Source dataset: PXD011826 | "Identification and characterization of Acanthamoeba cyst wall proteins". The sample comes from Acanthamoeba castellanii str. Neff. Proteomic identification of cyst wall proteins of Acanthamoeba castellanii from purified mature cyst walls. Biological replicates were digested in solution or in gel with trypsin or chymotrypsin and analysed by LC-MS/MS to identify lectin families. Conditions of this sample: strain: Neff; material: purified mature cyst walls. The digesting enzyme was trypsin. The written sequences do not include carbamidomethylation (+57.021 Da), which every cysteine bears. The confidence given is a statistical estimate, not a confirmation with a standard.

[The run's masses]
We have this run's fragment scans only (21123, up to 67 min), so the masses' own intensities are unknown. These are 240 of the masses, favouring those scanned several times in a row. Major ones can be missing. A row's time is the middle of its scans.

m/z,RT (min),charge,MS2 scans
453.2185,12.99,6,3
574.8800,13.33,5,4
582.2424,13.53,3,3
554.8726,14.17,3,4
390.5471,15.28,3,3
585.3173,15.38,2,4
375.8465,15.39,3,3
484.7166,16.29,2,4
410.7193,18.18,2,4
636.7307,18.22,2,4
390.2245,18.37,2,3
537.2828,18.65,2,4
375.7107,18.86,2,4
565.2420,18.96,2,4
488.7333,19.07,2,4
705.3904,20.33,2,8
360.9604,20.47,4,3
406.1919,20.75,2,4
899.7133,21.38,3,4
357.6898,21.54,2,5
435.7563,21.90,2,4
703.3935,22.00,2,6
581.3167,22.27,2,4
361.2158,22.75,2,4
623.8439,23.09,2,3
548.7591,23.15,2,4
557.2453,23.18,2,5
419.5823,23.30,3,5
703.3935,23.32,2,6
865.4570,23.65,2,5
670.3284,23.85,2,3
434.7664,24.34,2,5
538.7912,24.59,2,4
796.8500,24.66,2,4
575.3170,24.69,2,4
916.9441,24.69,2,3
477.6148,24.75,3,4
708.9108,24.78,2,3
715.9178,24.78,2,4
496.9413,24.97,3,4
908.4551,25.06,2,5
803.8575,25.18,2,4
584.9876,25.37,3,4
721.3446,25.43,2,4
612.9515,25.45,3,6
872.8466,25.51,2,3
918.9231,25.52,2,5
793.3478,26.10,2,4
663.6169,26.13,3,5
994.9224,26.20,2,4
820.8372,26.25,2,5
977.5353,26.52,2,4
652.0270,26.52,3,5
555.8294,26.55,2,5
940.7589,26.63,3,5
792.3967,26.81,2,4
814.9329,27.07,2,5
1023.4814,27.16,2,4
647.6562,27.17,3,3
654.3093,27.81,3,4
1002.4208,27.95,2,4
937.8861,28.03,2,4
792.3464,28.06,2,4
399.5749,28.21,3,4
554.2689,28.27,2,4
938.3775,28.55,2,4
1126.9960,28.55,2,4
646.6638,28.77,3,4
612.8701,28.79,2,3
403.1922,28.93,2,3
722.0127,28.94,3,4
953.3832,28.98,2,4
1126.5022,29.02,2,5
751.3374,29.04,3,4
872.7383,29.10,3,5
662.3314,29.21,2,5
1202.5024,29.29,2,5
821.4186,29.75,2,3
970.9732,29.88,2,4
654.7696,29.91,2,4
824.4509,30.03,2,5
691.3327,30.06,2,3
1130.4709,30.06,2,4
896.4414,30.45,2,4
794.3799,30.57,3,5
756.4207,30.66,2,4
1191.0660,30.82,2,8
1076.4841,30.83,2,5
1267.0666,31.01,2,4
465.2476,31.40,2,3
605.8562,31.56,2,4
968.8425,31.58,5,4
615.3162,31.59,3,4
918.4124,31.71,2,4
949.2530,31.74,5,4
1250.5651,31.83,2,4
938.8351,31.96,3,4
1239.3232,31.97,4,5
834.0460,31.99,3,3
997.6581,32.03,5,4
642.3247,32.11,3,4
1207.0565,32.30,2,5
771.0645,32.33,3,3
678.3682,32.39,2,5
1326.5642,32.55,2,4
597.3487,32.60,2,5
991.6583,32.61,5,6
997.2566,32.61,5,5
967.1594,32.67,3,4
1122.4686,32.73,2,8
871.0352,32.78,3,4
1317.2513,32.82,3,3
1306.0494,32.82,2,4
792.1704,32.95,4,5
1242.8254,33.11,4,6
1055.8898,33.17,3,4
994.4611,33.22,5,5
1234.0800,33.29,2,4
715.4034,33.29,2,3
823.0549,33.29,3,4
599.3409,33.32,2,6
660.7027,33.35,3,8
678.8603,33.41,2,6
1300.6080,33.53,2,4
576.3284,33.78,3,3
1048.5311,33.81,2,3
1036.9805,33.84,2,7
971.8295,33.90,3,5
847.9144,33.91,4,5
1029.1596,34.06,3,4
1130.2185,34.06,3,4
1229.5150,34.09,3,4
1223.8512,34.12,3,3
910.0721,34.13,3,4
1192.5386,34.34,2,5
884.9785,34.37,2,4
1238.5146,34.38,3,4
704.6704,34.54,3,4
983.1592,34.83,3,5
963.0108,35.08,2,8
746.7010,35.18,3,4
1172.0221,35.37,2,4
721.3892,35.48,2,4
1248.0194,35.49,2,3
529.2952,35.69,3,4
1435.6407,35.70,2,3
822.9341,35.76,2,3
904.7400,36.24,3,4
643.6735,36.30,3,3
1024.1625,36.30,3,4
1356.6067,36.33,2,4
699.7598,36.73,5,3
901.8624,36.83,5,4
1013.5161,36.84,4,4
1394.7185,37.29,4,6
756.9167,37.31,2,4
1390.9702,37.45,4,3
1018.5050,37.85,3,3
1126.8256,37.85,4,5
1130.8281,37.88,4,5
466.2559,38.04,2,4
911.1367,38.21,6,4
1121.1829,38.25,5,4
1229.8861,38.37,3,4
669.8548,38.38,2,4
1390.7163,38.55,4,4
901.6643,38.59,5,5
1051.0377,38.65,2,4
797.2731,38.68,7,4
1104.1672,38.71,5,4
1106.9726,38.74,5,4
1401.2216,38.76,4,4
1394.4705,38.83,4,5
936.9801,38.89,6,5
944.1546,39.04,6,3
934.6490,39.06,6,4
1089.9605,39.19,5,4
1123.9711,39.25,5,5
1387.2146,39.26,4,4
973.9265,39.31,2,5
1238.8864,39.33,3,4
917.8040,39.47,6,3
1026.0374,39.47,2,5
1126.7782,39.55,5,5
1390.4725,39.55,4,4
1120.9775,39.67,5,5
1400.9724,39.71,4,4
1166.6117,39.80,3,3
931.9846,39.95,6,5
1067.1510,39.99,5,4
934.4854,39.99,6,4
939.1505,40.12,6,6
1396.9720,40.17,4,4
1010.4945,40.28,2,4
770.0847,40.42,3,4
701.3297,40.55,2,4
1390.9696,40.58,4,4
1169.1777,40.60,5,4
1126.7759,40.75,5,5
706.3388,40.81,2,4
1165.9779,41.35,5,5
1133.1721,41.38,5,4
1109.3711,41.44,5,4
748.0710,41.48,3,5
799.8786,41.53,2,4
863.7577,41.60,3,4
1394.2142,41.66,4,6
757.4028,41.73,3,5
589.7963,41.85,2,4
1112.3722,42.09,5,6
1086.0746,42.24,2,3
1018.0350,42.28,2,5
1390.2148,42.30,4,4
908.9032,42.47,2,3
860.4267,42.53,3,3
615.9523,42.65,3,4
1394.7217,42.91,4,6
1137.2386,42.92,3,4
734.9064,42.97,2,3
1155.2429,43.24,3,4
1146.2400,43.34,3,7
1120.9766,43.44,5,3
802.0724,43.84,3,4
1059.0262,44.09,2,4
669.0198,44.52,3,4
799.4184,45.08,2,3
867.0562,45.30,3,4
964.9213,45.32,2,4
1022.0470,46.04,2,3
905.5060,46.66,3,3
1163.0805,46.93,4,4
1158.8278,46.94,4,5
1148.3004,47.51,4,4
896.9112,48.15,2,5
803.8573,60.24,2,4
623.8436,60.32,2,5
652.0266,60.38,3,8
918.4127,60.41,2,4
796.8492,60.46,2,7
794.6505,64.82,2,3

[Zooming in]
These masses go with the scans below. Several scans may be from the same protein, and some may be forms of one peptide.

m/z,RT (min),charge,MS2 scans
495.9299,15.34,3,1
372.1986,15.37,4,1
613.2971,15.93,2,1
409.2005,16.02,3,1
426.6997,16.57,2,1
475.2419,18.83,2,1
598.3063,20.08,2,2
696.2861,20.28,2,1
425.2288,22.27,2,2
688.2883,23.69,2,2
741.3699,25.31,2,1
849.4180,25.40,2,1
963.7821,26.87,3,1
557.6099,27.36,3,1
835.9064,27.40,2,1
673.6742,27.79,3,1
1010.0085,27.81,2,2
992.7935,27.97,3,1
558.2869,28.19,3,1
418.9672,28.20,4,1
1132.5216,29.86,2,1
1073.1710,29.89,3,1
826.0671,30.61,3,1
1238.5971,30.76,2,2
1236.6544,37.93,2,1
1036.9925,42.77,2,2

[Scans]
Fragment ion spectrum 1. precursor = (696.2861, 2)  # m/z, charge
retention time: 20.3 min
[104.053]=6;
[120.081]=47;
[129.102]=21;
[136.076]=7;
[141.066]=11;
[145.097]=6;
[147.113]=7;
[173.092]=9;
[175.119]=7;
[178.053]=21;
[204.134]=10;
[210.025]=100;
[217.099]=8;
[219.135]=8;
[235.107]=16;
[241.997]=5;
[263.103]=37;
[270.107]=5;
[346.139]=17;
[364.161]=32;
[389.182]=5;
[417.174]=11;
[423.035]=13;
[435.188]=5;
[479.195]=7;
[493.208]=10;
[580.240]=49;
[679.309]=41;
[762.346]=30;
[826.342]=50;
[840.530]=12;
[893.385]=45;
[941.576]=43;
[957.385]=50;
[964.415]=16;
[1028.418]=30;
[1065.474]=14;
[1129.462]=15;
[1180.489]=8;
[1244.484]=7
Marked peaks: 147.113 [y1] | 204.134 [y2] | 364.161 [y3] | 493.208 [y4] | 580.240 [y5] | 679.309 [y6] | 826.342 [y7] | 957.385 [y8] | 479.195 [y8++] | 1129.462 [y10] | 1244.484 [y11] | 263.103 [b2] | 435.188 [b4] | 1028.418 [b9] | 129.102 [y1-H2O] | 762.346 [y7-CH4SO] | 893.385 [y8-CH4SO] | 1065.474 [y10-CH4SO] | 346.139 [b3-H2O] | 417.174 [b4-H2O] | 235.107 [a2] | 145.097 [internal TA-CO] | 173.092 [internal TA] | 104.053 [imm. M] | 120.081 [imm. F]
Leading candidate: FDTAMM(ox)VSECGK
Estimated confidence: very strong, 98%
Source protein: Pyridoxamine 5'phosphate oxidase family superfamily protein (ACA1_170220, L8HFI3)

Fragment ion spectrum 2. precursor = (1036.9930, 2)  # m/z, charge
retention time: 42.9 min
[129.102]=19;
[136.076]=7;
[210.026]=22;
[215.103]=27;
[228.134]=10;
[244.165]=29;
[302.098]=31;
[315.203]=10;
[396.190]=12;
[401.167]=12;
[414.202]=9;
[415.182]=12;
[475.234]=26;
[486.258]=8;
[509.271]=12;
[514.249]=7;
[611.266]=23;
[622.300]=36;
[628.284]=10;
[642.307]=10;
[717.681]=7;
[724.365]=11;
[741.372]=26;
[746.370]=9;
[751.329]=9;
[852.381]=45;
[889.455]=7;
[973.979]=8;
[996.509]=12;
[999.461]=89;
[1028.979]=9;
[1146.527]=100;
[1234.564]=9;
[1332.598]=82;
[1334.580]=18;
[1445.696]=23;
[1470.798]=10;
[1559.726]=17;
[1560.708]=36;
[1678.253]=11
Marked peaks: 244.165 [y2] | 315.203 [y3] | 475.234 [y4] | 622.300 [y5] | 751.329 [y6] | 852.381 [y7] | 999.461 [y8] | 1146.527 [y9] | 1332.598 [y10] | 1445.696 [y11] | 1559.726 [y12] | 215.103 [b2] | 401.167 [b4] | 514.249 [b5] | 628.284 [b6] | 741.372 [b7] | 129.102 [y1-H2O] | 611.266 [b6-NH3] | 724.365 [b7-NH3] | 486.258 [a5] | 228.134 [internal LN] | 302.098 [internal DEG] | 396.190 [internal FFT] | 415.182 [internal DEGL]
Leading candidate: VDEGLNLWFFTEFCAPK
Estimated confidence: very strong, 99%
Source protein: Pyridoxamine 5'phosphate oxidase family superfamily protein (ACA1_170220, L8HFI3)

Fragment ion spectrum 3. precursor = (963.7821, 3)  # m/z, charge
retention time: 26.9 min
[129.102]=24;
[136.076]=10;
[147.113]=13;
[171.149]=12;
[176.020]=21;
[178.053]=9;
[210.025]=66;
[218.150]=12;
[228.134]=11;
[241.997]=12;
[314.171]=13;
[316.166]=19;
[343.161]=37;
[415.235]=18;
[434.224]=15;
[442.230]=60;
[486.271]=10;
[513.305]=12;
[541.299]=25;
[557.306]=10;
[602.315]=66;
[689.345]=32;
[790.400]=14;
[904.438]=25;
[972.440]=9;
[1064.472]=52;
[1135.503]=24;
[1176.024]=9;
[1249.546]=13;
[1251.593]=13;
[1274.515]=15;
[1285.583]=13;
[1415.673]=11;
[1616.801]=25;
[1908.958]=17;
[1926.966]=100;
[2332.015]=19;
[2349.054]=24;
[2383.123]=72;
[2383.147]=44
Marked peaks: 147.113 [y1] | 218.150 [y2] | 434.224 [y4] | 602.315 [y6] | 689.345 [y7] | 790.400 [y8] | 904.438 [y9] | 1064.472 [y10] | 1135.503 [y11] | 1249.546 [y12] | 2349.054 [y23] | 314.171 [b3] | 442.230 [b5] | 541.299 [b6] | 129.102 [y1-H2O] | 2332.015 [y23-NH3] | 171.149 [a2] | 513.305 [a6] | 228.134 [internal AGV] | 316.166 [internal PFA] | 343.161 [internal VDAG] | 415.235 [internal VPFA] | 486.271 [internal PFAVA] | 557.306 [internal PFAVAA]
Leading candidate: VVDAGVPFAVAAGNEDQNACNTSPASEAK
Estimated confidence: strong, 90%
Source protein: Peptidase S8 and S53 subtilisin kexin sedolisin, putative (ACA1_222700, L8GS49)

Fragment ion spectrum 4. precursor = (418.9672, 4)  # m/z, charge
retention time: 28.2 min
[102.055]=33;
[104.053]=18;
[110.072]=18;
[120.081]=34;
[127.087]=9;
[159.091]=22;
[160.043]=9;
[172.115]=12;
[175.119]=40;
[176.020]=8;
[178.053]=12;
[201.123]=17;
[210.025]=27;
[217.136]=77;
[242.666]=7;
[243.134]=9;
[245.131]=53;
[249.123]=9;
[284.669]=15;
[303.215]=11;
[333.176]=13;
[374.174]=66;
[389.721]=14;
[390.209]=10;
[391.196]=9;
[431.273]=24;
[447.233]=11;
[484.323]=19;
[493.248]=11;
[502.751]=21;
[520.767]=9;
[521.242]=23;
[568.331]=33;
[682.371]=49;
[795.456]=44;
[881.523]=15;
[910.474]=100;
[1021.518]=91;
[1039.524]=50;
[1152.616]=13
Marked peaks: 175.119 [y1] | 303.215 [y2] | 431.273 [y3] | 568.331 [y4] | 284.669 [y4++] | 682.371 [y5] | 795.456 [y6] | 910.474 [y7] | 1039.524 [y8] | 1152.616 [y9] | 245.131 [b2] | 374.174 [b3] | 521.242 [b4] | 333.176 [y5-NH3++] | 389.721 [y6-NH3++] | 447.233 [y7-NH3++] | 1021.518 [y8-H2O] | 217.136 [a2] | 493.248 [a4] | 243.134 [internal IE] | 102.055 [imm. E] | 104.053 [imm. M] | 110.072 [imm. H] | 120.081 [imm. F]
Leading candidate: MIEFLEDLNHQKR
Estimated confidence: very strong, 99%
Source protein: Four-helix bundle copper-binding protein (ACA1_112520, L8H5E7)

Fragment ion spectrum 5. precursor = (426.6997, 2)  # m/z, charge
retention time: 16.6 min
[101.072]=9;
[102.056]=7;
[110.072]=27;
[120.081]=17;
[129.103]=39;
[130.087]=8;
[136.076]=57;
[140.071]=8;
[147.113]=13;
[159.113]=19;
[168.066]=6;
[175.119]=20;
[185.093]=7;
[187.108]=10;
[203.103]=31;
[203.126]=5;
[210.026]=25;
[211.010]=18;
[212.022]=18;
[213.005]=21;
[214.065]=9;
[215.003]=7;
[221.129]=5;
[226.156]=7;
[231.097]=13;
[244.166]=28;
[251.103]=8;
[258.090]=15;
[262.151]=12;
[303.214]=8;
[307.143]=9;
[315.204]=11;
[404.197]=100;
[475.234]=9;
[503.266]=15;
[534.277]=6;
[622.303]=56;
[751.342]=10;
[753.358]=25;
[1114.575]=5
Relative to scan 2, the neutral mass is about 1220.59 Da lighter. The peaks in common include that scan's y2, y3, y4, y5 and y6.
Marked peaks: 147.113 [y1] | 244.166 [y2] | 315.204 [y3] | 475.234 [y4] | 622.303 [y5] | 751.342 [y6] | 231.097 [b2] | 129.103 [y1-H2O] | 130.087 [y1-NH3] | 226.156 [y2-H2O] | 203.103 [a2] | 102.056 [imm. E] | 120.081 [imm. F]
Leading candidate: TEFCAPK
Estimated confidence: very strong, 99%
Source protein: Pyridoxamine 5'phosphate oxidase family superfamily protein (ACA1_170220, L8HFI3)

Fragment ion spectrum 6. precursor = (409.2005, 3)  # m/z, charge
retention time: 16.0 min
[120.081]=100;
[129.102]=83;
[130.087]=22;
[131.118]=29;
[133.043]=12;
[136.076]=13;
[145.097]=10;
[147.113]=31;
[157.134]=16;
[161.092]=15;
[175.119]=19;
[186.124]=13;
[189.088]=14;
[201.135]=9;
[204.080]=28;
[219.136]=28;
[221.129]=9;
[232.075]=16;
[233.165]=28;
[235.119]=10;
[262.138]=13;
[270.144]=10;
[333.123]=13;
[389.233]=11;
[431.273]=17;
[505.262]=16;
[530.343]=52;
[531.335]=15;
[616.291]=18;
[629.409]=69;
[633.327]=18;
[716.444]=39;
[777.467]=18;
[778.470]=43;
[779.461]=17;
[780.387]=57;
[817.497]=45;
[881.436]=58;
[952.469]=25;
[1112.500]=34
Marked peaks: 147.113 [y1] | 262.138 [y2] | 505.262 [y4] | 633.327 [y5] | 780.387 [y6] | 881.436 [y7] | 952.469 [y8] | 1112.500 [y9] | 129.102 [y1-H2O] | 130.087 [y1-NH3] | 616.291 [y5-NH3] | 333.123 [internal CAT] | 120.081 [imm. F] | 133.043 [imm. C(cam)]
Leading candidate: LCATFQDKDK
Estimated confidence: very strong, 99%
Source protein: Pyridoxamine 5'phosphate oxidase family superfamily protein (ACA1_170220, L8HFI3)

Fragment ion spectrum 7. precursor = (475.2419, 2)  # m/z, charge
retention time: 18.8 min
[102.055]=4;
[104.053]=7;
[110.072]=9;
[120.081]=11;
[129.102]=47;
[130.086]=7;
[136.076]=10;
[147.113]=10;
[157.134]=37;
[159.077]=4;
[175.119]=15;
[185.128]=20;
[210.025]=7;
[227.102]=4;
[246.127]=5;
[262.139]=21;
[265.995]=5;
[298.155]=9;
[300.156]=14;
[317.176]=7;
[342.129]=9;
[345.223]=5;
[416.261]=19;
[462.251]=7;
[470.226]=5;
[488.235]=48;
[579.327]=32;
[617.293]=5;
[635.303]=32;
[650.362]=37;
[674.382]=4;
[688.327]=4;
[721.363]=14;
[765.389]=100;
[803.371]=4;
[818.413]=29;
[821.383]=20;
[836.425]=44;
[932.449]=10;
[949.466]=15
Marked peaks: 147.113 [y1] | 262.139 [y2] | 488.235 [y4] | 635.303 [y5] | 821.383 [y6] | 462.251 [b3] | 803.371 [b6] | 129.102 [y1-H2O] | 130.086 [y1-NH3] | 470.226 [y4-H2O] | 617.293 [y5-H2O] | 298.155 [b2-NH3] | 342.129 [internal PED] | 102.055 [imm. E] | 120.081 [imm. F]
Leading candidate: KWFPEDK
Estimated confidence: very strong, 99%
Source protein: Pyridoxamine 5'phosphate oxidase family superfamily protein (ACA1_170220, L8HFI3)

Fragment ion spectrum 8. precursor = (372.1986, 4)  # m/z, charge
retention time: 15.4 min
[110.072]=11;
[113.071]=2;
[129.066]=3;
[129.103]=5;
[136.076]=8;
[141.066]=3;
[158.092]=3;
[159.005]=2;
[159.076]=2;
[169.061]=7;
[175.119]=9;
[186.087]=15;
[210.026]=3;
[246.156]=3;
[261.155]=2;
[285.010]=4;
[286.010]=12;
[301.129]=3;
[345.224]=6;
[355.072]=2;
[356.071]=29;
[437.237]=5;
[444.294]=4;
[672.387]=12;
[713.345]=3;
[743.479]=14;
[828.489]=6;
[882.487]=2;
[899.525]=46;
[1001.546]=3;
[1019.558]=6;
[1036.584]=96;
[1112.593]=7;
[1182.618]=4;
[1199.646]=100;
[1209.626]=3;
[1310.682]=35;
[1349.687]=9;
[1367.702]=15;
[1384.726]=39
Marked peaks: 175.119 [y1] | 246.156 [y2] | 345.224 [y3] | 444.294 [y4] | 672.387 [y6] | 828.489 [y7] | 899.525 [y8] | 1036.584 [y9] | 1199.646 [y10] | 1384.726 [y12] | 159.076 [b2] | 158.092 [y1-NH3] | 1019.558 [y9-NH3] | 1182.618 [y10-NH3] | 1310.682 [y11-NH3] | 1367.702 [y12-NH3] | 141.066 [b2-H2O] | 186.087 [internal GQ] | 301.129 [internal YH] | 110.072 [imm. H] | 136.076 [imm. Y]
Leading candidate: TGQYHARPMVVAR
Estimated confidence: very strong, 99%
Source protein: Pyridoxamine 5'phosphate oxidase family superfamily protein (ACA1_170220, L8HFI3)

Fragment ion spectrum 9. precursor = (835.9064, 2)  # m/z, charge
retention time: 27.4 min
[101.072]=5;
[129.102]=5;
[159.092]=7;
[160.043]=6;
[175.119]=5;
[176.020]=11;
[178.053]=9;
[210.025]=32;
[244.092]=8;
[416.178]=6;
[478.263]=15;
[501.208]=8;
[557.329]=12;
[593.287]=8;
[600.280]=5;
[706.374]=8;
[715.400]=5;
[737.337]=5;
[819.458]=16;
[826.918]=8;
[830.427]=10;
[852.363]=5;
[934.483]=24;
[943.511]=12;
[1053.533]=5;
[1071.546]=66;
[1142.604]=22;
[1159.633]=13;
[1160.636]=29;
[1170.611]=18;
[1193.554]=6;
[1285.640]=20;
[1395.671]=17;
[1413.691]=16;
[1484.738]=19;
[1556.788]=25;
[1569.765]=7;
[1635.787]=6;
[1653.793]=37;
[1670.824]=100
Marked peaks: 478.263 [y4] | 593.287 [y5] | 706.374 [y6] | 819.458 [y7] | 934.483 [y8] | 1071.546 [y9] | 1170.611 [y10] | 1285.640 [y11] | 1413.691 [y12] | 1484.738 [y13] | 501.208 [b4] | 600.280 [b5] | 737.337 [b6] | 852.363 [b7] | 1193.554 [b10] | 1053.533 [y9-H2O] | 1670.824 [p] | 244.092 [internal QD] | 101.072 [imm. Q] | 159.092 [imm. W]
Leading candidate: WAQDVHDLLDTTRT
Estimated confidence: strong, 90%
Source protein: Four-helix bundle copper-binding protein (ACA1_112520, L8H5E7)

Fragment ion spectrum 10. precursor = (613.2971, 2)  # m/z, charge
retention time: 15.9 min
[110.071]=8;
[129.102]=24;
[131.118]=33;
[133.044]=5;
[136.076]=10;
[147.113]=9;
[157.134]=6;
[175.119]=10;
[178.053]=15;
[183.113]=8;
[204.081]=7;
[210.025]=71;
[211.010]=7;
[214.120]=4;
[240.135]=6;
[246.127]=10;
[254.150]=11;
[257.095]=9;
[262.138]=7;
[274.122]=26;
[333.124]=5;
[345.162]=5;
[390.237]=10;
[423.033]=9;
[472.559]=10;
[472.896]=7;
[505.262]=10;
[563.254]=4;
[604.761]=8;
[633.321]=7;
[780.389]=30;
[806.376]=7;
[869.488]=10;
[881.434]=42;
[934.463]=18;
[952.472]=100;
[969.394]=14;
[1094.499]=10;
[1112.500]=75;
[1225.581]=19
The same neutral mass as scan 6, in a different charge state and at about the same time. The peaks in common include scan 6's y1, y2, y4, y5, y6, y7, y8 and y9.
Marked peaks: 147.113 [y1] | 262.138 [y2] | 390.237 [y3] | 505.262 [y4] | 633.321 [y5] | 780.389 [y6] | 881.434 [y7] | 952.472 [y8] | 1112.500 [y9] | 274.122 [b2] | 345.162 [b3] | 129.102 [y1-H2O] | 934.463 [y8-H2O] | 1094.499 [y9-H2O] | 246.127 [a2] | 1225.581 [p] | 333.124 [internal CAT] | 133.044 [imm. C(cam)]
Leading candidate: LCATFQDKDK
Estimated confidence: very strong, 99%
Source protein: Pyridoxamine 5'phosphate oxidase family superfamily protein (ACA1_170220, L8HFI3)

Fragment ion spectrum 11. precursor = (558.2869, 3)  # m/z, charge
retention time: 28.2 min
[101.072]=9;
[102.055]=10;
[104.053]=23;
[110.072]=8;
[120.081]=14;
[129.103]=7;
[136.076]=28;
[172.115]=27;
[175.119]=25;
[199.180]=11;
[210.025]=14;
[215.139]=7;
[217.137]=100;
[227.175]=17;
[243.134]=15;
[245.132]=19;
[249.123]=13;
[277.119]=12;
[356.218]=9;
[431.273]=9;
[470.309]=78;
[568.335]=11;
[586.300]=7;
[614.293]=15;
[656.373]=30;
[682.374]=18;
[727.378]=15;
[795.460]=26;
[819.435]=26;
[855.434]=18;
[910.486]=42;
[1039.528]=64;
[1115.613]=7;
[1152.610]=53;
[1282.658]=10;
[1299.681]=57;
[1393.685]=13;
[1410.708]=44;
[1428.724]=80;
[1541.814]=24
The same neutral mass as scan 4, in a different charge state and at about the same time. The peaks in common include scan 4's y1, y3, y4, y5, y6, y7, y8 and y9.
Marked peaks: 175.119 [y1] | 431.273 [y3] | 568.335 [y4] | 682.374 [y5] | 795.460 [y6] | 910.486 [y7] | 1039.528 [y8] | 1152.610 [y9] | 1299.681 [y10] | 1428.724 [y11] | 1541.814 [y12] | 245.132 [b2] | 1282.658 [y10-NH3] | 1410.708 [y11-H2O] | 217.137 [a2] | 215.139 [internal IE-CO] | 243.134 [internal IE] | 249.123 [internal EF-CO] | 277.119 [internal EF] | 101.072 [imm. Q] | 102.055 [imm. E] | 104.053 [imm. M] | 110.072 [imm. H] | 120.081 [imm. F]
Leading candidate: MIEFLEDLNHQKR
Estimated confidence: very strong, 99%
Source protein: Four-helix bundle copper-binding protein (ACA1_112520, L8H5E7)

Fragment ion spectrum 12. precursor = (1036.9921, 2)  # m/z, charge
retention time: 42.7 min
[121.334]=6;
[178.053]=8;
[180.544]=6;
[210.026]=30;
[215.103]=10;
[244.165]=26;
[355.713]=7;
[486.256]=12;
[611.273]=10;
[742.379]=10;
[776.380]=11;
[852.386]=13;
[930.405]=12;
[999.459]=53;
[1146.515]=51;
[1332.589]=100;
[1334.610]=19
Same precursor as scan 2 and at about the same time. Shared peaks include that scan's b2, y2, y7, y8, y9 and y10.
Marked peaks: 244.165 [y2] | 852.386 [y7] | 999.459 [y8] | 1146.515 [y9] | 1332.589 [y10] | 215.103 [b2] | 611.273 [b6-NH3]
Leading candidate: VDEGLNLWFFTEFCAPK
Estimated confidence: strong, 90%
Source protein: Pyridoxamine 5'phosphate oxidase family superfamily protein (ACA1_170220, L8HFI3)

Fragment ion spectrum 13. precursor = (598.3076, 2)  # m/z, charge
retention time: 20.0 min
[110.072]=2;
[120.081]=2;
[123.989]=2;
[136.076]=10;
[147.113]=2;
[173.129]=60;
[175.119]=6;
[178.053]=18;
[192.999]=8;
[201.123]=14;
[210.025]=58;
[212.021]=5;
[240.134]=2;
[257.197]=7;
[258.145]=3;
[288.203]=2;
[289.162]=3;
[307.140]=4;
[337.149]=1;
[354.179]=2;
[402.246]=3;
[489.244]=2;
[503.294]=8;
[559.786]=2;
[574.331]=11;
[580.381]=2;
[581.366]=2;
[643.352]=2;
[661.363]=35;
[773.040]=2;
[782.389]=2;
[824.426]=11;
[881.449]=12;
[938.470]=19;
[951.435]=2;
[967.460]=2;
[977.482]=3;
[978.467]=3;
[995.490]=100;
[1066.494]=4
Marked peaks: 175.119 [y1] | 289.162 [y2] | 402.246 [y3] | 503.294 [y4] | 574.331 [y5] | 661.363 [y6] | 824.426 [y7] | 881.449 [y8] | 938.470 [y9] | 995.490 [y10] | 201.123 [b2] | 258.145 [b3] | 643.352 [y6-H2O] | 977.482 [y10-H2O] | 978.467 [y10-NH3] | 489.244 [y10-H2O++] | 240.134 [b3-H2O] | 354.179 [b5-H2O] | 173.129 [a2] | 136.076 [imm. Y]
Leading candidate: SLGGGYSATLNR
Estimated confidence: very strong, 99%
Source protein: Peptidase S8 and S53 subtilisin kexin sedolisin, putative (ACA1_222700, L8GS49)

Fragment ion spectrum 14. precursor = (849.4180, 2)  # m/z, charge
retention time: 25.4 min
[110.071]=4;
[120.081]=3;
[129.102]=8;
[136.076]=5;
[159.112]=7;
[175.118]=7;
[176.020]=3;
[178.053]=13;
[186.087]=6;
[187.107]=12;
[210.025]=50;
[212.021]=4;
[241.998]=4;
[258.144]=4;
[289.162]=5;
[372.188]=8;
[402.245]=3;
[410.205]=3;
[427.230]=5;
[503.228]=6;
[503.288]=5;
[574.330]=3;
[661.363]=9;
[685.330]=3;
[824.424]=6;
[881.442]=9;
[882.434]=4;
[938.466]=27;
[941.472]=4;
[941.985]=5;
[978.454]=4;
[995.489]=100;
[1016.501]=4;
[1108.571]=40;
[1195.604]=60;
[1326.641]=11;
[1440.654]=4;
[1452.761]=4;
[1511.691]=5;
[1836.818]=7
Against scan 13, this peptide measures about 502.22 Da heavier. The peaks in common include scan 13's y3, y4, y5, y6, y7, y8, y9 and y10.
Marked peaks: 175.118 [y1] | 289.162 [y2] | 402.245 [y3] | 503.288 [y4] | 574.330 [y5] | 661.363 [y6] | 824.424 [y7] | 881.442 [y8] | 938.466 [y9] | 995.489 [y10] | 1108.571 [y11] | 1195.604 [y12] | 1326.641 [y13] | 187.107 [b2] | 258.144 [b3] | 372.188 [b4] | 503.228 [b5] | 978.454 [y10-NH3] | 685.330 [b7-H2O] | 159.112 [a2] | 186.087 [internal AN] | 136.076 [imm. Y]
Leading candidate: SVANMSLGGGYSATLNR
Estimated confidence: very strong, 99%
Source protein: Peptidase S8 and S53 subtilisin kexin sedolisin, putative (ACA1_222700, L8GS49)

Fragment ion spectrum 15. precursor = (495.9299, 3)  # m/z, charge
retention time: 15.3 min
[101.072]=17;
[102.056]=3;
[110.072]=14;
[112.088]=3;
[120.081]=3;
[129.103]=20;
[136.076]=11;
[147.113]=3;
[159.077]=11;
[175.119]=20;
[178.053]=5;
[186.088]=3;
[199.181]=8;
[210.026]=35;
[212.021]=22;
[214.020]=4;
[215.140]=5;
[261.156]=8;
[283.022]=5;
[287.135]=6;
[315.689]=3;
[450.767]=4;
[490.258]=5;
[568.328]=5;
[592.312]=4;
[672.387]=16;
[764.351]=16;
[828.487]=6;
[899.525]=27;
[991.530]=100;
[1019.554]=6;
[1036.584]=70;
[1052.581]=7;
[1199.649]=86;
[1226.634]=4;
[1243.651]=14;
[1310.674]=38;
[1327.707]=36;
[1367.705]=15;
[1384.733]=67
The same neutral mass as scan 8, in a different charge state and at about the same time. The peaks in common include scan 8's b2, y1, y6, y7, y8, y9, y10 and y12.
Marked peaks: 175.119 [y1] | 672.387 [y6] | 828.487 [y7] | 899.525 [y8] | 1036.584 [y9] | 1199.649 [y10] | 1327.707 [y11] | 1384.733 [y12] | 159.077 [b2] | 287.135 [b3] | 1019.554 [y9-NH3] | 1310.674 [y11-NH3] | 1367.705 [y12-NH3] | 490.258 [p-NH3+++] | 186.088 [internal GQ] | 101.072 [imm. Q] | 110.072 [imm. H] | 112.088 [imm. R-NH3] | 136.076 [imm. Y]
Leading candidate: TGQYHARPMVVAR
Estimated confidence: very strong, 99%
Source protein: Pyridoxamine 5'phosphate oxidase family superfamily protein (ACA1_170220, L8HFI3)

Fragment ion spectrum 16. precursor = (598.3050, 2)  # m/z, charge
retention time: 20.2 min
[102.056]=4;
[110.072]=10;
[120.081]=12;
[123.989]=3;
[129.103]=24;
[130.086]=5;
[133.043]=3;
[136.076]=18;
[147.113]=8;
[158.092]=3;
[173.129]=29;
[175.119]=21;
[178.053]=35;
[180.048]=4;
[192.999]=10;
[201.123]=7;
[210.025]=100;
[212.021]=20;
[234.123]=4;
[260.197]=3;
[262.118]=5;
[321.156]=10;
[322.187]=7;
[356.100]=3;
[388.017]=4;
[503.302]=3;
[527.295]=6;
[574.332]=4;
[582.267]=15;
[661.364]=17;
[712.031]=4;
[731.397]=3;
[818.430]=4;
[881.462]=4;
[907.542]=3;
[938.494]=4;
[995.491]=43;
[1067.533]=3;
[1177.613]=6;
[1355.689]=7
Same precursor as scan 13 and at about the same time. Recurring here: that scan's b2, y1, y5, y6 and y10.
Marked peaks: 175.119 [y1] | 574.332 [y5] | 661.364 [y6] | 995.491 [y10] | 201.123 [b2] | 158.092 [y1-NH3] | 173.129 [a2] | 136.076 [imm. Y]
Leading candidate: SLGGGYSATLNR
Estimated confidence: very strong, 99%
Source protein: Peptidase S8 and S53 subtilisin kexin sedolisin, putative (ACA1_222700, L8GS49)

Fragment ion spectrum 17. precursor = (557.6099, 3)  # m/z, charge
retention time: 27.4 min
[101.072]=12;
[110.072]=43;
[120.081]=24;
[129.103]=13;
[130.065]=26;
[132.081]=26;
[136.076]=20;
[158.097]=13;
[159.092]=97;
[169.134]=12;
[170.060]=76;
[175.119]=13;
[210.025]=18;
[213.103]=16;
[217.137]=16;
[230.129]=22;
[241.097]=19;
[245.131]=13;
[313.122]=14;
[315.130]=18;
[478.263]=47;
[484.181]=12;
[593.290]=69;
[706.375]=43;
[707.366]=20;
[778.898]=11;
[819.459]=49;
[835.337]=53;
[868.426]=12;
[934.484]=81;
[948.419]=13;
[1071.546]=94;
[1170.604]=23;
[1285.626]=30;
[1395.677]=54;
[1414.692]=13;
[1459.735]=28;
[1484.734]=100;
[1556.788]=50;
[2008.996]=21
The same neutral mass as scan 9, at another charge and at about the same time. Recurring here: scan 9's y4, y5, y6, y7, y8, y9, y10 and y13.
Marked peaks: 478.263 [y4] | 593.290 [y5] | 706.375 [y6] | 819.459 [y7] | 934.484 [y8] | 1071.546 [y9] | 1170.604 [y10] | 1484.734 [y13] | 484.181 [b4-NH3] | 835.337 [b7-NH3] | 948.419 [b8-NH3] | 230.129 [a2] | 315.130 [internal AQD] | 101.072 [imm. Q] | 110.072 [imm. H] | 159.092 [imm. W]
Leading candidate: WAQDVHDLLDTTRT
Estimated confidence: very strong, 99%
Source protein: Four-helix bundle copper-binding protein (ACA1_112520, L8H5E7)

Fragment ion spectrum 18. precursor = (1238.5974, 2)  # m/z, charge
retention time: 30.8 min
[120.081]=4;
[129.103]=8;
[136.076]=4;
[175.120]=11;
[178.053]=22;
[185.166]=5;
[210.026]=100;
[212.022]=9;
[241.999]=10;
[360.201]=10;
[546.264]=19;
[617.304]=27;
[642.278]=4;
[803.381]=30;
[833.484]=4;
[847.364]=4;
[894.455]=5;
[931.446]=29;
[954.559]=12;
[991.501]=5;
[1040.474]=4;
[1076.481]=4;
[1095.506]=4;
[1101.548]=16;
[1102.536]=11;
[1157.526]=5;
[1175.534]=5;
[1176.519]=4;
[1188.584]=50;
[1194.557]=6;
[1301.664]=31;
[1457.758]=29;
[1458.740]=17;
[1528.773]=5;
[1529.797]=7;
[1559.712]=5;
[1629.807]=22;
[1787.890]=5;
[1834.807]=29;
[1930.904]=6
Marked peaks: 175.120 [y1] | 360.201 [y3] | 546.264 [y5] | 617.304 [y6] | 803.381 [y7] | 931.446 [y8] | 1101.548 [y10] | 1188.584 [y11] | 1301.664 [y12] | 1457.758 [y14] | 1528.773 [y15] | 1629.807 [y16] | 1787.890 [y18] | 894.455 [y18++] | 847.364 [b9] | 1076.481 [b12] | 1175.534 [b13] | 1930.904 [b20] | 1157.526 [b13-H2O] | 185.166 [a2]
Leading candidate: VLDCGGSGTTAGVISGIQWAGENAR
Estimated confidence: very strong, 99%
Source protein: Peptidase S8 and S53 subtilisin kexin sedolisin, putative (ACA1_222700, L8GS49)

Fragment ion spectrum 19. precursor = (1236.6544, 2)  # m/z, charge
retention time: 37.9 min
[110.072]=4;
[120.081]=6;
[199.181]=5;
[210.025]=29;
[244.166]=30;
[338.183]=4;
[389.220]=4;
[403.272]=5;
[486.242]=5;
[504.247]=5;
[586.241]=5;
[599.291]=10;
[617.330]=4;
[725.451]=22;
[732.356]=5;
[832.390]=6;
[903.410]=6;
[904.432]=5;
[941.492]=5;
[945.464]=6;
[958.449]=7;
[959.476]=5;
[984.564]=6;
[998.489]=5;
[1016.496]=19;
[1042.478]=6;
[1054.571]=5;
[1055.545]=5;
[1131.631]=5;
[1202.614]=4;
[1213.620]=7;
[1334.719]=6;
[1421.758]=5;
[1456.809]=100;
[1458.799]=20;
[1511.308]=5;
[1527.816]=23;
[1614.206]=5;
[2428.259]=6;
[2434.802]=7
Marked peaks: 244.166 [y2] | 725.451 [y7] | 984.564 [y10] | 1131.631 [y11] | 1456.809 [y14] | 1527.816 [y15] | 617.330 [b6] | 945.464 [b9] | 1016.496 [b10] | 998.489 [b10-H2O] | 199.181 [a2] | 120.081 [imm. F]
Leading candidate: ILGFADAEQAPIDFATSPSLAIPK
Estimated confidence: strong, 90%
Source protein: acetyl-CoA C-acetyltransferase (ACA1_375990, L8HFY3)

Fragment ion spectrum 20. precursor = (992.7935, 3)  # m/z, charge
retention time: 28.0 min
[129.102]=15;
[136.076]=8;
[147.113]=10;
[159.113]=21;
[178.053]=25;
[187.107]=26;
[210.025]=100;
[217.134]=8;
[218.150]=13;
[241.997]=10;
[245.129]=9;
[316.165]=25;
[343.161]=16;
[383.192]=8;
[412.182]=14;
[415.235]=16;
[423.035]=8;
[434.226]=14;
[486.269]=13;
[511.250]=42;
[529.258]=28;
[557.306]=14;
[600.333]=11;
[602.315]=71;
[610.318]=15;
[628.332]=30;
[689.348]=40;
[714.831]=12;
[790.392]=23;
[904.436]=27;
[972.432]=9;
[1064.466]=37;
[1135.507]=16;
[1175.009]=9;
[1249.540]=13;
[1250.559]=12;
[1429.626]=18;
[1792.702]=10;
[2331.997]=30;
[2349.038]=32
Compared with scan 3, the neutral mass is about 87.03 Da heavier. Shared peaks include that scan's y6, y7, y8, y9, y10, y11, y12 and y23. Shifted by that mass: that scan's b5 to 529.258 (b6 here), b6 to 628.332 (b7 here).
Marked peaks: 147.113 [y1] | 218.150 [y2] | 434.226 [y4] | 602.315 [y6] | 689.348 [y7] | 790.392 [y8] | 904.436 [y9] | 1064.466 [y10] | 1135.507 [y11] | 1249.540 [y12] | 2349.038 [y23] | 187.107 [b2] | 529.258 [b6] | 628.332 [b7] | 129.102 [y1-H2O] | 2331.997 [y23-NH3] | 383.192 [b4-H2O] | 511.250 [b6-H2O] | 610.318 [b7-H2O] | 159.113 [a2] | 600.333 [a7] | 217.134 [internal PF-CO] | 245.129 [internal PF] | 316.165 [internal PFA] | 343.161 [internal VDAG] | 415.235 [internal VPFA] | 486.269 [internal PFAVA] | 557.306 [internal PFAVAA]
Leading candidate: SVVDAGVPFAVAAGNEDQNACNTSPASEAK
Estimated confidence: strong, 90%
Source protein: Peptidase S8 and S53 subtilisin kexin sedolisin, putative (ACA1_222700, L8GS49)

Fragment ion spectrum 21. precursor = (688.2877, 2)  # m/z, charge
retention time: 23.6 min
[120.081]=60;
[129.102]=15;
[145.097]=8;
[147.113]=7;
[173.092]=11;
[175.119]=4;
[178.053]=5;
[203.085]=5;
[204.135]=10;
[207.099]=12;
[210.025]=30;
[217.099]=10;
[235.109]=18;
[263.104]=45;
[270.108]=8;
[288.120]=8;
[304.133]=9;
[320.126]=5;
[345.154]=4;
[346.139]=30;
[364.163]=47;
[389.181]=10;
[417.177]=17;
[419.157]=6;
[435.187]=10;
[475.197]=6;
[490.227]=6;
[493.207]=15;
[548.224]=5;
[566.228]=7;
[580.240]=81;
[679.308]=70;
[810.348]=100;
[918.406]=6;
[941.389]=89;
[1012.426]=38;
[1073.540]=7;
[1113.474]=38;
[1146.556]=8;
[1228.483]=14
Relative to scan 1, this peptide measures about 16.00 Da lighter. The peaks in common include scan 1's b2, b4, y1, y2, y3, y4, y5 and y6. Moved by the same mass: that scan's y7 to 810.348, y8 to 941.389, y10 to 1113.474.
Marked peaks: 147.113 [y1] | 204.135 [y2] | 364.163 [y3] | 493.207 [y4] | 580.240 [y5] | 679.308 [y6] | 810.348 [y7] | 941.389 [y8] | 1113.474 [y10] | 263.104 [b2] | 435.187 [b4] | 566.228 [b5] | 129.102 [y1-H2O] | 475.197 [y4-H2O] | 346.139 [b3-H2O] | 417.177 [b4-H2O] | 235.109 [a2] | 145.097 [internal TA-CO] | 173.092 [internal TA] | 203.085 [internal AM] | 270.108 [internal DTA-H2O] | 288.120 [internal DTA] | 304.133 [internal TAM] | 419.157 [internal DTAM] | 120.081 [imm. F]
Leading candidate: FDTAMMVSECGK
Estimated confidence: very strong, 99%
Source protein: Pyridoxamine 5'phosphate oxidase family superfamily protein (ACA1_170220, L8HFI3)

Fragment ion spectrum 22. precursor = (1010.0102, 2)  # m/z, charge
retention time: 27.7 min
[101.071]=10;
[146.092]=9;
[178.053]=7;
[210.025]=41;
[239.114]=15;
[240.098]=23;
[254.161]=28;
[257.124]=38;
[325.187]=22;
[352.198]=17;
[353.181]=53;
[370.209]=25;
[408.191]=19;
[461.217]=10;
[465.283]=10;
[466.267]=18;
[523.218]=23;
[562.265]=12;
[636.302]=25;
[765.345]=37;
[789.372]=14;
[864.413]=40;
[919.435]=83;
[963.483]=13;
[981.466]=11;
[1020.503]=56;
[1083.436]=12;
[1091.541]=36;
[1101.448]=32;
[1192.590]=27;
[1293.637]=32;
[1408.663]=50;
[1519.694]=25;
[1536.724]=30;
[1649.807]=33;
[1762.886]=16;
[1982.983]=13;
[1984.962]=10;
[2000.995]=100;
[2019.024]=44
Marked peaks: 408.191 [y3] | 523.218 [y4] | 636.302 [y5] | 765.345 [y6] | 864.413 [y7] | 963.483 [y8] | 1020.503 [y9] | 1091.541 [y10] | 1192.590 [y11] | 1293.637 [y12] | 1408.663 [y13] | 1536.724 [y14] | 1649.807 [y15] | 1762.886 [y16] | 257.124 [b2] | 370.209 [b3] | 1519.694 [y14-NH3] | 239.114 [b2-H2O] | 240.098 [b2-NH3] | 352.198 [b3-H2O] | 353.181 [b3-NH3] | 465.283 [b4-H2O] | 466.267 [b4-NH3] | 101.071 [a1]
Leading candidate: QQILQDTTAGVVELDCTK
Estimated confidence: very strong, 99%
Source protein: Peptidase S8 and S53 subtilisin kexin sedolisin, putative (ACA1_222700, L8GS49)

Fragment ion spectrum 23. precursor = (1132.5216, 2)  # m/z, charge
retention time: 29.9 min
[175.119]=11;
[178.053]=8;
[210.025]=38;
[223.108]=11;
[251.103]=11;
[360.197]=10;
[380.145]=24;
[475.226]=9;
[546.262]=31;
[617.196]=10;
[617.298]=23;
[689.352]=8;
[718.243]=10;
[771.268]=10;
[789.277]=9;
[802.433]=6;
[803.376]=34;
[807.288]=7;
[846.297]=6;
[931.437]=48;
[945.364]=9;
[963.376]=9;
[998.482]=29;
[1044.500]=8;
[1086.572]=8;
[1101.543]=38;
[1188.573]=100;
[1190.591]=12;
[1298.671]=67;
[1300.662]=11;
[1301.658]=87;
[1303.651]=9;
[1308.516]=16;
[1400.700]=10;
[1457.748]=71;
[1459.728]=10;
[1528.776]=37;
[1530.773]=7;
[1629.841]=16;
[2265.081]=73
Against scan 18, the neutral mass is about 212.15 Da lighter. The peaks in common include that scan's y7, y8, y10, y11, y12, y14, y15 and y16. Moved by the same mass: that scan's b13 to 963.376 (b11 here).
Marked peaks: 175.119 [y1] | 360.197 [y3] | 546.262 [y5] | 617.298 [y6] | 803.376 [y7] | 931.437 [y8] | 1101.543 [y10] | 1188.573 [y11] | 1301.658 [y12] | 1457.748 [y14] | 1528.776 [y15] | 1629.841 [y16] | 807.288 [b9] | 963.376 [b11] | 617.196 [b7-H2O] | 718.243 [b8-H2O] | 789.277 [b9-H2O] | 846.297 [b10-H2O] | 945.364 [b11-H2O]
Leading candidate: DCGGSGTTAGVISGIQWAGENAR
Estimated confidence: very strong, 99%
Source protein: Peptidase S8 and S53 subtilisin kexin sedolisin, putative (ACA1_222700, L8GS49)

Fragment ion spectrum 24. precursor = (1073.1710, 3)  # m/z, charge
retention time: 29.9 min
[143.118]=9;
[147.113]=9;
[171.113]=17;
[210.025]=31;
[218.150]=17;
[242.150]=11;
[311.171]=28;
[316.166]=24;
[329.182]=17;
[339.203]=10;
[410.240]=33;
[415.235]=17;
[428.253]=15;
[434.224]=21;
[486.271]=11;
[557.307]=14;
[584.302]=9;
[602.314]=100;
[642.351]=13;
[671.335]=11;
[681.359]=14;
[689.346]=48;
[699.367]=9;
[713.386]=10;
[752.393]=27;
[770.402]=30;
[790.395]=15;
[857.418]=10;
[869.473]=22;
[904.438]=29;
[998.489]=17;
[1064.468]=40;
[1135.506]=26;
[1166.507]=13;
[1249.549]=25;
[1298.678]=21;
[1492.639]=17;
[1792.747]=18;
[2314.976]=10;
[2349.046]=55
Against scan 20, the neutral mass is about 241.13 Da heavier. Recurring here: scan 20's y6, y7, y8, y9, y10, y11, y12 and y23. Moved by the same mass: that scan's b6 to 770.402 (b9 here), b7 to 869.473 (b10 here).
Marked peaks: 147.113 [y1] | 218.150 [y2] | 434.224 [y4] | 602.314 [y6] | 689.346 [y7] | 790.395 [y8] | 904.438 [y9] | 1064.468 [y10] | 1135.506 [y11] | 1249.549 [y12] | 1492.639 [y14] | 1792.747 [y17] | 2349.046 [y23] | 171.113 [b2] | 242.150 [b3] | 329.182 [b4] | 428.253 [b5] | 642.351 [b7] | 713.386 [b8] | 770.402 [b9] | 869.473 [b10] | 584.302 [y6-H2O] | 671.335 [y7-H2O] | 1166.507 [y23-NH3++] | 311.171 [b4-H2O] | 410.240 [b5-H2O] | 752.393 [b9-H2O] | 143.118 [a2] | 316.166 [internal PFA] | 415.235 [internal VPFA] | 486.271 [internal PFAVA] | 557.307 [internal PFAVAA]
Leading candidate: AVASVVDAGVPFAVAAGNEDQNACNTSPASEAK
Estimated confidence: very strong, 99%
Source protein: Peptidase S8 and S53 subtilisin kexin sedolisin, putative (ACA1_222700, L8GS49)

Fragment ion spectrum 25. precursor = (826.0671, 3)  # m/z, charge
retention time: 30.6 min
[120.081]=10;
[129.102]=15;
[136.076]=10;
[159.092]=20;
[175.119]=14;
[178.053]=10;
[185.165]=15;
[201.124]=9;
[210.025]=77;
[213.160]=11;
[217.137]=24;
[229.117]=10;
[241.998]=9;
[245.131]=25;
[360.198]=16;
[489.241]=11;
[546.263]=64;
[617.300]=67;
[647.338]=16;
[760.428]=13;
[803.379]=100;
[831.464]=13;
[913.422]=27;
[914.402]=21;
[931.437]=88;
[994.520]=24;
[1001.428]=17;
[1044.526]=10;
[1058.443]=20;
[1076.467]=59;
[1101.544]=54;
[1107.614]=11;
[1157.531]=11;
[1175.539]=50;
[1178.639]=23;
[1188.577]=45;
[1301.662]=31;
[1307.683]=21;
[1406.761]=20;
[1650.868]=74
Same neutral mass as scan 18, at another charge and at about the same time. Recurring here: that scan's y3, y5, y6, y7, y8, y10, y11 and y12.
Marked peaks: 175.119 [y1] | 360.198 [y3] | 489.241 [y4] | 546.263 [y5] | 617.300 [y6] | 803.379 [y7] | 931.437 [y8] | 1044.526 [y9] | 1101.544 [y10] | 1188.577 [y11] | 1301.662 [y12] | 213.160 [b2] | 1076.467 [b12] | 1175.539 [b13] | 913.422 [y8-H2O] | 1001.428 [b11-H2O] | 1157.531 [b13-H2O] | 185.165 [a2] | 201.124 [internal IS] | 229.117 [internal LD] | 159.092 [imm. W]
Leading candidate: VLDCGGSGTTAGVISGIQWAGENAR
Estimated confidence: very strong, 99%
Source protein: Peptidase S8 and S53 subtilisin kexin sedolisin, putative (ACA1_222700, L8GS49)

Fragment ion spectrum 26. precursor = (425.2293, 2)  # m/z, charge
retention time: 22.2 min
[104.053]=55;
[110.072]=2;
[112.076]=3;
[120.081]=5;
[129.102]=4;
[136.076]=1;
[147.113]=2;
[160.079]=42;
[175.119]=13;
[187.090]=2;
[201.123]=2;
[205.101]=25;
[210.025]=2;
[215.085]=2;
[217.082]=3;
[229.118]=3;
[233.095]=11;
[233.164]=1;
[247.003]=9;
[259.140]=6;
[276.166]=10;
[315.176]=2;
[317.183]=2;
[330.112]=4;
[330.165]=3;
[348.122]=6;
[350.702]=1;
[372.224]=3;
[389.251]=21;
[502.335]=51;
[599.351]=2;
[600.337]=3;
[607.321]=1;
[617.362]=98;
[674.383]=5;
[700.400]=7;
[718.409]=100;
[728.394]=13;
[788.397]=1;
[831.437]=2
Marked peaks: 175.119 [y1] | 276.166 [y2] | 389.251 [y3] | 502.335 [y4] | 617.362 [y5] | 718.409 [y6] | 233.095 [b2] | 348.122 [b3] | 259.140 [y2-NH3] | 372.224 [y3-NH3] | 599.351 [y5-H2O] | 600.337 [y5-NH3] | 700.400 [y6-H2O] | 350.702 [y6-H2O++] | 215.085 [b2-H2O] | 330.112 [b3-H2O] | 205.101 [a2] | 201.123 [internal DL-CO] | 217.082 [internal TD] | 229.118 [internal DL] | 330.165 [internal TDL] | 104.053 [imm. M]
Leading candidate: MTDLLTR
Estimated confidence: very strong, 99%
Source protein: Pyridoxamine 5'phosphate oxidase family superfamily protein (ACA1_170220, L8HFI3)

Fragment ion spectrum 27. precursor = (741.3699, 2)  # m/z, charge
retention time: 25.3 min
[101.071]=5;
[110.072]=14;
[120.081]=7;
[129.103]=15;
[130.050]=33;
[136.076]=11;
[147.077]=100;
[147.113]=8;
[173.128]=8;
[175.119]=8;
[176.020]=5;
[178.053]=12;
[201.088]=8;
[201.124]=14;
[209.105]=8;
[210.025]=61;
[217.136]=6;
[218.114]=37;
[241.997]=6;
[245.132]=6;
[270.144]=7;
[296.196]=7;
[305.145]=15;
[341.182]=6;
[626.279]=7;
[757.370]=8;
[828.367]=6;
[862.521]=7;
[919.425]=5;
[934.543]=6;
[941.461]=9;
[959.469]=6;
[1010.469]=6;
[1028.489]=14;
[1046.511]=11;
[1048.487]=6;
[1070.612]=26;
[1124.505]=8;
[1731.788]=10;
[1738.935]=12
Marked peaks: 147.077 [y1] | 218.114 [y2] | 305.145 [y3] | 201.124 [b2] | 130.050 [y1-NH3] | 201.088 [y2-NH3] | 296.196 [b3-H2O] | 757.370 [b8-H2O] | 959.469 [b10-H2O] | 1046.511 [b11-H2O] | 173.128 [a2] | 101.071 [imm. Q]
Leading candidate: LSLSDSTATTSLSAQ
Estimated confidence: strong, 90%
Source protein: Pyridoxamine 5'phosphate oxidase family superfamily protein (ACA1_170220, L8HFI3)

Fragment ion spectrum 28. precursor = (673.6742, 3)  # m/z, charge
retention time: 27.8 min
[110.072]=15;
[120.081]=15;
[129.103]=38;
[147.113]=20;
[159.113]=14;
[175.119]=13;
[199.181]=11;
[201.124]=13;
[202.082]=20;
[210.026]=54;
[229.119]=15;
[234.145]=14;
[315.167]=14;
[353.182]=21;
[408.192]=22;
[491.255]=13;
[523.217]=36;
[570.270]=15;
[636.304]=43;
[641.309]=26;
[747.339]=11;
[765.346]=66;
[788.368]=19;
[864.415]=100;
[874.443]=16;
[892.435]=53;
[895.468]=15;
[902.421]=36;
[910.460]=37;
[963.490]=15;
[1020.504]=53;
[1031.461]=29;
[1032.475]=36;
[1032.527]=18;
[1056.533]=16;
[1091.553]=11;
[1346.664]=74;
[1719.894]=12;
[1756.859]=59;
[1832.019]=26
The same neutral mass as scan 22, at another charge and at about the same time. The peaks in common include scan 22's y3, y4, y5, y6, y7, y8 and y9.
Marked peaks: 147.113 [y1] | 408.192 [y3] | 523.217 [y4] | 636.304 [y5] | 765.346 [y6] | 864.415 [y7] | 963.490 [y8] | 1020.504 [y9] | 1056.533 [b10] | 129.103 [y1-H2O] | 747.339 [y6-H2O] | 353.182 [b3-NH3] | 910.460 [b8-H2O]
Leading candidate: QQILQDTTAGVVELDCTK
Estimated confidence: very strong, 99%
Source protein: Peptidase S8 and S53 subtilisin kexin sedolisin, putative (ACA1_222700, L8GS49)

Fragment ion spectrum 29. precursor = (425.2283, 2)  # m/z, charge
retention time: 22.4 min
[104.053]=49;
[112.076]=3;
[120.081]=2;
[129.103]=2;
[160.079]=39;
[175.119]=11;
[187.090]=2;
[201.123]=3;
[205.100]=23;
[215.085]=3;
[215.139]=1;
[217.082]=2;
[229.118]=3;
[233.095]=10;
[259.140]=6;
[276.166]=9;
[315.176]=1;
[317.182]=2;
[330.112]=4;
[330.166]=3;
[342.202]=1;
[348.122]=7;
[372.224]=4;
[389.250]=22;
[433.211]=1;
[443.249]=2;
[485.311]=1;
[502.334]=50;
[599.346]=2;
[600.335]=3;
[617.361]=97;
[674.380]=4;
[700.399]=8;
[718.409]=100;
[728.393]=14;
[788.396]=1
The same precursor as scan 26 and at about the same time. The peaks in common include that scan's b2, b3, y1, y2, y3, y4, y5 and y6.
Marked peaks: 175.119 [y1] | 276.166 [y2] | 389.250 [y3] | 502.334 [y4] | 617.361 [y5] | 718.409 [y6] | 233.095 [b2] | 348.122 [b3] | 259.140 [y2-NH3] | 372.224 [y3-NH3] | 485.311 [y4-NH3] | 599.346 [y5-H2O] | 600.335 [y5-NH3] | 700.399 [y6-H2O] | 215.085 [b2-H2O] | 330.112 [b3-H2O] | 205.100 [a2] | 201.123 [internal DL-CO] | 215.139 [internal LT] | 217.082 [internal TD] | 229.118 [internal DL] | 330.166 [internal TDL] | 342.202 [internal DLL] | 443.249 [internal TDLL] | 104.053 [imm. M]
Leading candidate: MTDLLTR
Estimated confidence: very strong, 99%
Source protein: Pyridoxamine 5'phosphate oxidase family superfamily protein (ACA1_170220, L8HFI3)

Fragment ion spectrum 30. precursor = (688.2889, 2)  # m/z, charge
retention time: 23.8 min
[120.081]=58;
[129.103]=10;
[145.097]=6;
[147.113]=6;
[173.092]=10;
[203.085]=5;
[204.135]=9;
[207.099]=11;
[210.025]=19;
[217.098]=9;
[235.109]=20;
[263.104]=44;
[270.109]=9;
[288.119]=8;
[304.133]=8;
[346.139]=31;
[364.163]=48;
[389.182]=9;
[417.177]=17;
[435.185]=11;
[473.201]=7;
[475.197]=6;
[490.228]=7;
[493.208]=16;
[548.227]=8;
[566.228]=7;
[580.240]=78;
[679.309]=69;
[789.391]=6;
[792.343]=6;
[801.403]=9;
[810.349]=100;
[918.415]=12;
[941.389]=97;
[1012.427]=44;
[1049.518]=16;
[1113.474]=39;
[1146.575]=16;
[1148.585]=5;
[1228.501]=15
The same precursor as scan 21 and at about the same time. The peaks in common include that scan's y2, y3, y4, y5, y6, y7, y8 and y10.
Marked peaks: 147.113 [y1] | 204.135 [y2] | 364.163 [y3] | 493.208 [y4] | 580.240 [y5] | 679.309 [y6] | 810.349 [y7] | 941.389 [y8] | 1113.474 [y10] | 1228.501 [y11] | 263.104 [b2] | 435.185 [b4] | 566.228 [b5] | 129.103 [y1-H2O] | 475.197 [y4-H2O] | 792.343 [y7-H2O] | 346.139 [b3-H2O] | 417.177 [b4-H2O] | 235.109 [a2] | 145.097 [internal TA-CO] | 173.092 [internal TA] | 203.085 [internal AM] | 270.109 [internal DTA-H2O] | 288.119 [internal DTA] | 304.133 [internal TAM] | 120.081 [imm. F]
Leading candidate: FDTAMMVSECGK
Estimated confidence: very strong, 99%
Source protein: Pyridoxamine 5'phosphate oxidase family superfamily protein (ACA1_170220, L8HFI3)

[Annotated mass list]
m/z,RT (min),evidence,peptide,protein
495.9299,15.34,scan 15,TGQYHARPMVVAR,Pyridoxamine 5'phosphate oxidase family superfamily protein (L8HFI3)
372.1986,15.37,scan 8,TGQYHARPMVVAR,Pyridoxamine 5'phosphate oxidase family superfamily protein (L8HFI3)
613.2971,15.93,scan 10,LCATFQDKDK,Pyridoxamine 5'phosphate oxidase family superfamily protein (L8HFI3)
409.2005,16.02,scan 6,LCATFQDKDK,Pyridoxamine 5'phosphate oxidase family superfamily protein (L8HFI3)
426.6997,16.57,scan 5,TEFCAPK,Pyridoxamine 5'phosphate oxidase family superfamily protein (L8HFI3)
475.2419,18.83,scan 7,KWFPEDK,Pyridoxamine 5'phosphate oxidase family superfamily protein (L8HFI3)
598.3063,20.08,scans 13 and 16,SLGGGYSATLNR,"Peptidase S8 and S53 subtilisin kexin sedolisin, putative (L8GS49)"
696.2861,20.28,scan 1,FDTAMM(ox)VSECGK,Pyridoxamine 5'phosphate oxidase family superfamily protein (L8HFI3)
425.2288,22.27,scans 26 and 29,MTDLLTR,Pyridoxamine 5'phosphate oxidase family superfamily protein (L8HFI3)
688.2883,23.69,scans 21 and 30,FDTAMMVSECGK,Pyridoxamine 5'phosphate oxidase family superfamily protein (L8HFI3)
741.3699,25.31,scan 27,LSLSDSTATTSLSAQ,Pyridoxamine 5'phosphate oxidase family superfamily protein (L8HFI3)
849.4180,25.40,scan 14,SVANMSLGGGYSATLNR,"Peptidase S8 and S53 subtilisin kexin sedolisin, putative (L8GS49)"
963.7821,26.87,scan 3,VVDAGVPFAVAAGNEDQNACNTSPASEAK,"Peptidase S8 and S53 subtilisin kexin sedolisin, putative (L8GS49)"
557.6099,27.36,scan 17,WAQDVHDLLDTTRT,Four-helix bundle copper-binding protein (L8H5E7)
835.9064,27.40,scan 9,WAQDVHDLLDTTRT,Four-helix bundle copper-binding protein (L8H5E7)
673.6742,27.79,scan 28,QQILQDTTAGVVELDCTK,"Peptidase S8 and S53 subtilisin kexin sedolisin, putative (L8GS49)"
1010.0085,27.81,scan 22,QQILQDTTAGVVELDCTK,"Peptidase S8 and S53 subtilisin kexin sedolisin, putative (L8GS49)"
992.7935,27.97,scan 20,SVVDAGVPFAVAAGNEDQNACNTSPASEAK,"Peptidase S8 and S53 subtilisin kexin sedolisin, putative (L8GS49)"
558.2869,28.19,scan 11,MIEFLEDLNHQKR,Four-helix bundle copper-binding protein (L8H5E7)
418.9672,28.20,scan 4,MIEFLEDLNHQKR,Four-helix bundle copper-binding protein (L8H5E7)
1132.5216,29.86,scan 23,DCGGSGTTAGVISGIQWAGENAR,"Peptidase S8 and S53 subtilisin kexin sedolisin, putative (L8GS49)"
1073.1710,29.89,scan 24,AVASVVDAGVPFAVAAGNEDQNACNTSPASEAK,"Peptidase S8 and S53 subtilisin kexin sedolisin, putative (L8GS49)"
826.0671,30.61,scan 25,VLDCGGSGTTAGVISGIQWAGENAR,"Peptidase S8 and S53 subtilisin kexin sedolisin, putative (L8GS49)"
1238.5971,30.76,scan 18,VLDCGGSGTTAGVISGIQWAGENAR,"Peptidase S8 and S53 subtilisin kexin sedolisin, putative (L8GS49)"
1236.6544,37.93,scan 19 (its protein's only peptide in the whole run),ILGFADAEQAPIDFATSPSLAIPK,acetyl-CoA C-acetyltransferase (L8HFY3) (rests on one peptide)
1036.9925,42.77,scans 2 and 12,VDEGLNLWFFTEFCAPK,Pyridoxamine 5'phosphate oxidase family superfamily protein (L8HFI3)

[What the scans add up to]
- Scans 1, 2, 5, 6, 7, 8, 10, 12, 15, 21, 26, 27, 29 and 30: 8 peptides of Pyridoxamine 5'phosphate oxidase family superfamily protein (ACA1_170220, L8HFI3). These scans cover residues 18-66, 76-85, 115-121 and 175-189 of its 189 residues.
- Scans 3, 13, 14, 16, 18, 20, 22, 23, 24, 25 and 28: 8 peptides of Peptidase S8 and S53 subtilisin kexin sedolisin, putative (ACA1_222700, L8GS49). These scans cover residues 219-243, 249-298 and 380-397 of its 413 residues.
- Scans 4, 9, 11 and 17: 2 peptides of Four-helix bundle copper-binding protein (ACA1_112520, L8H5E7). These scans cover residues 15-27 and 114-127 of its 127 residues.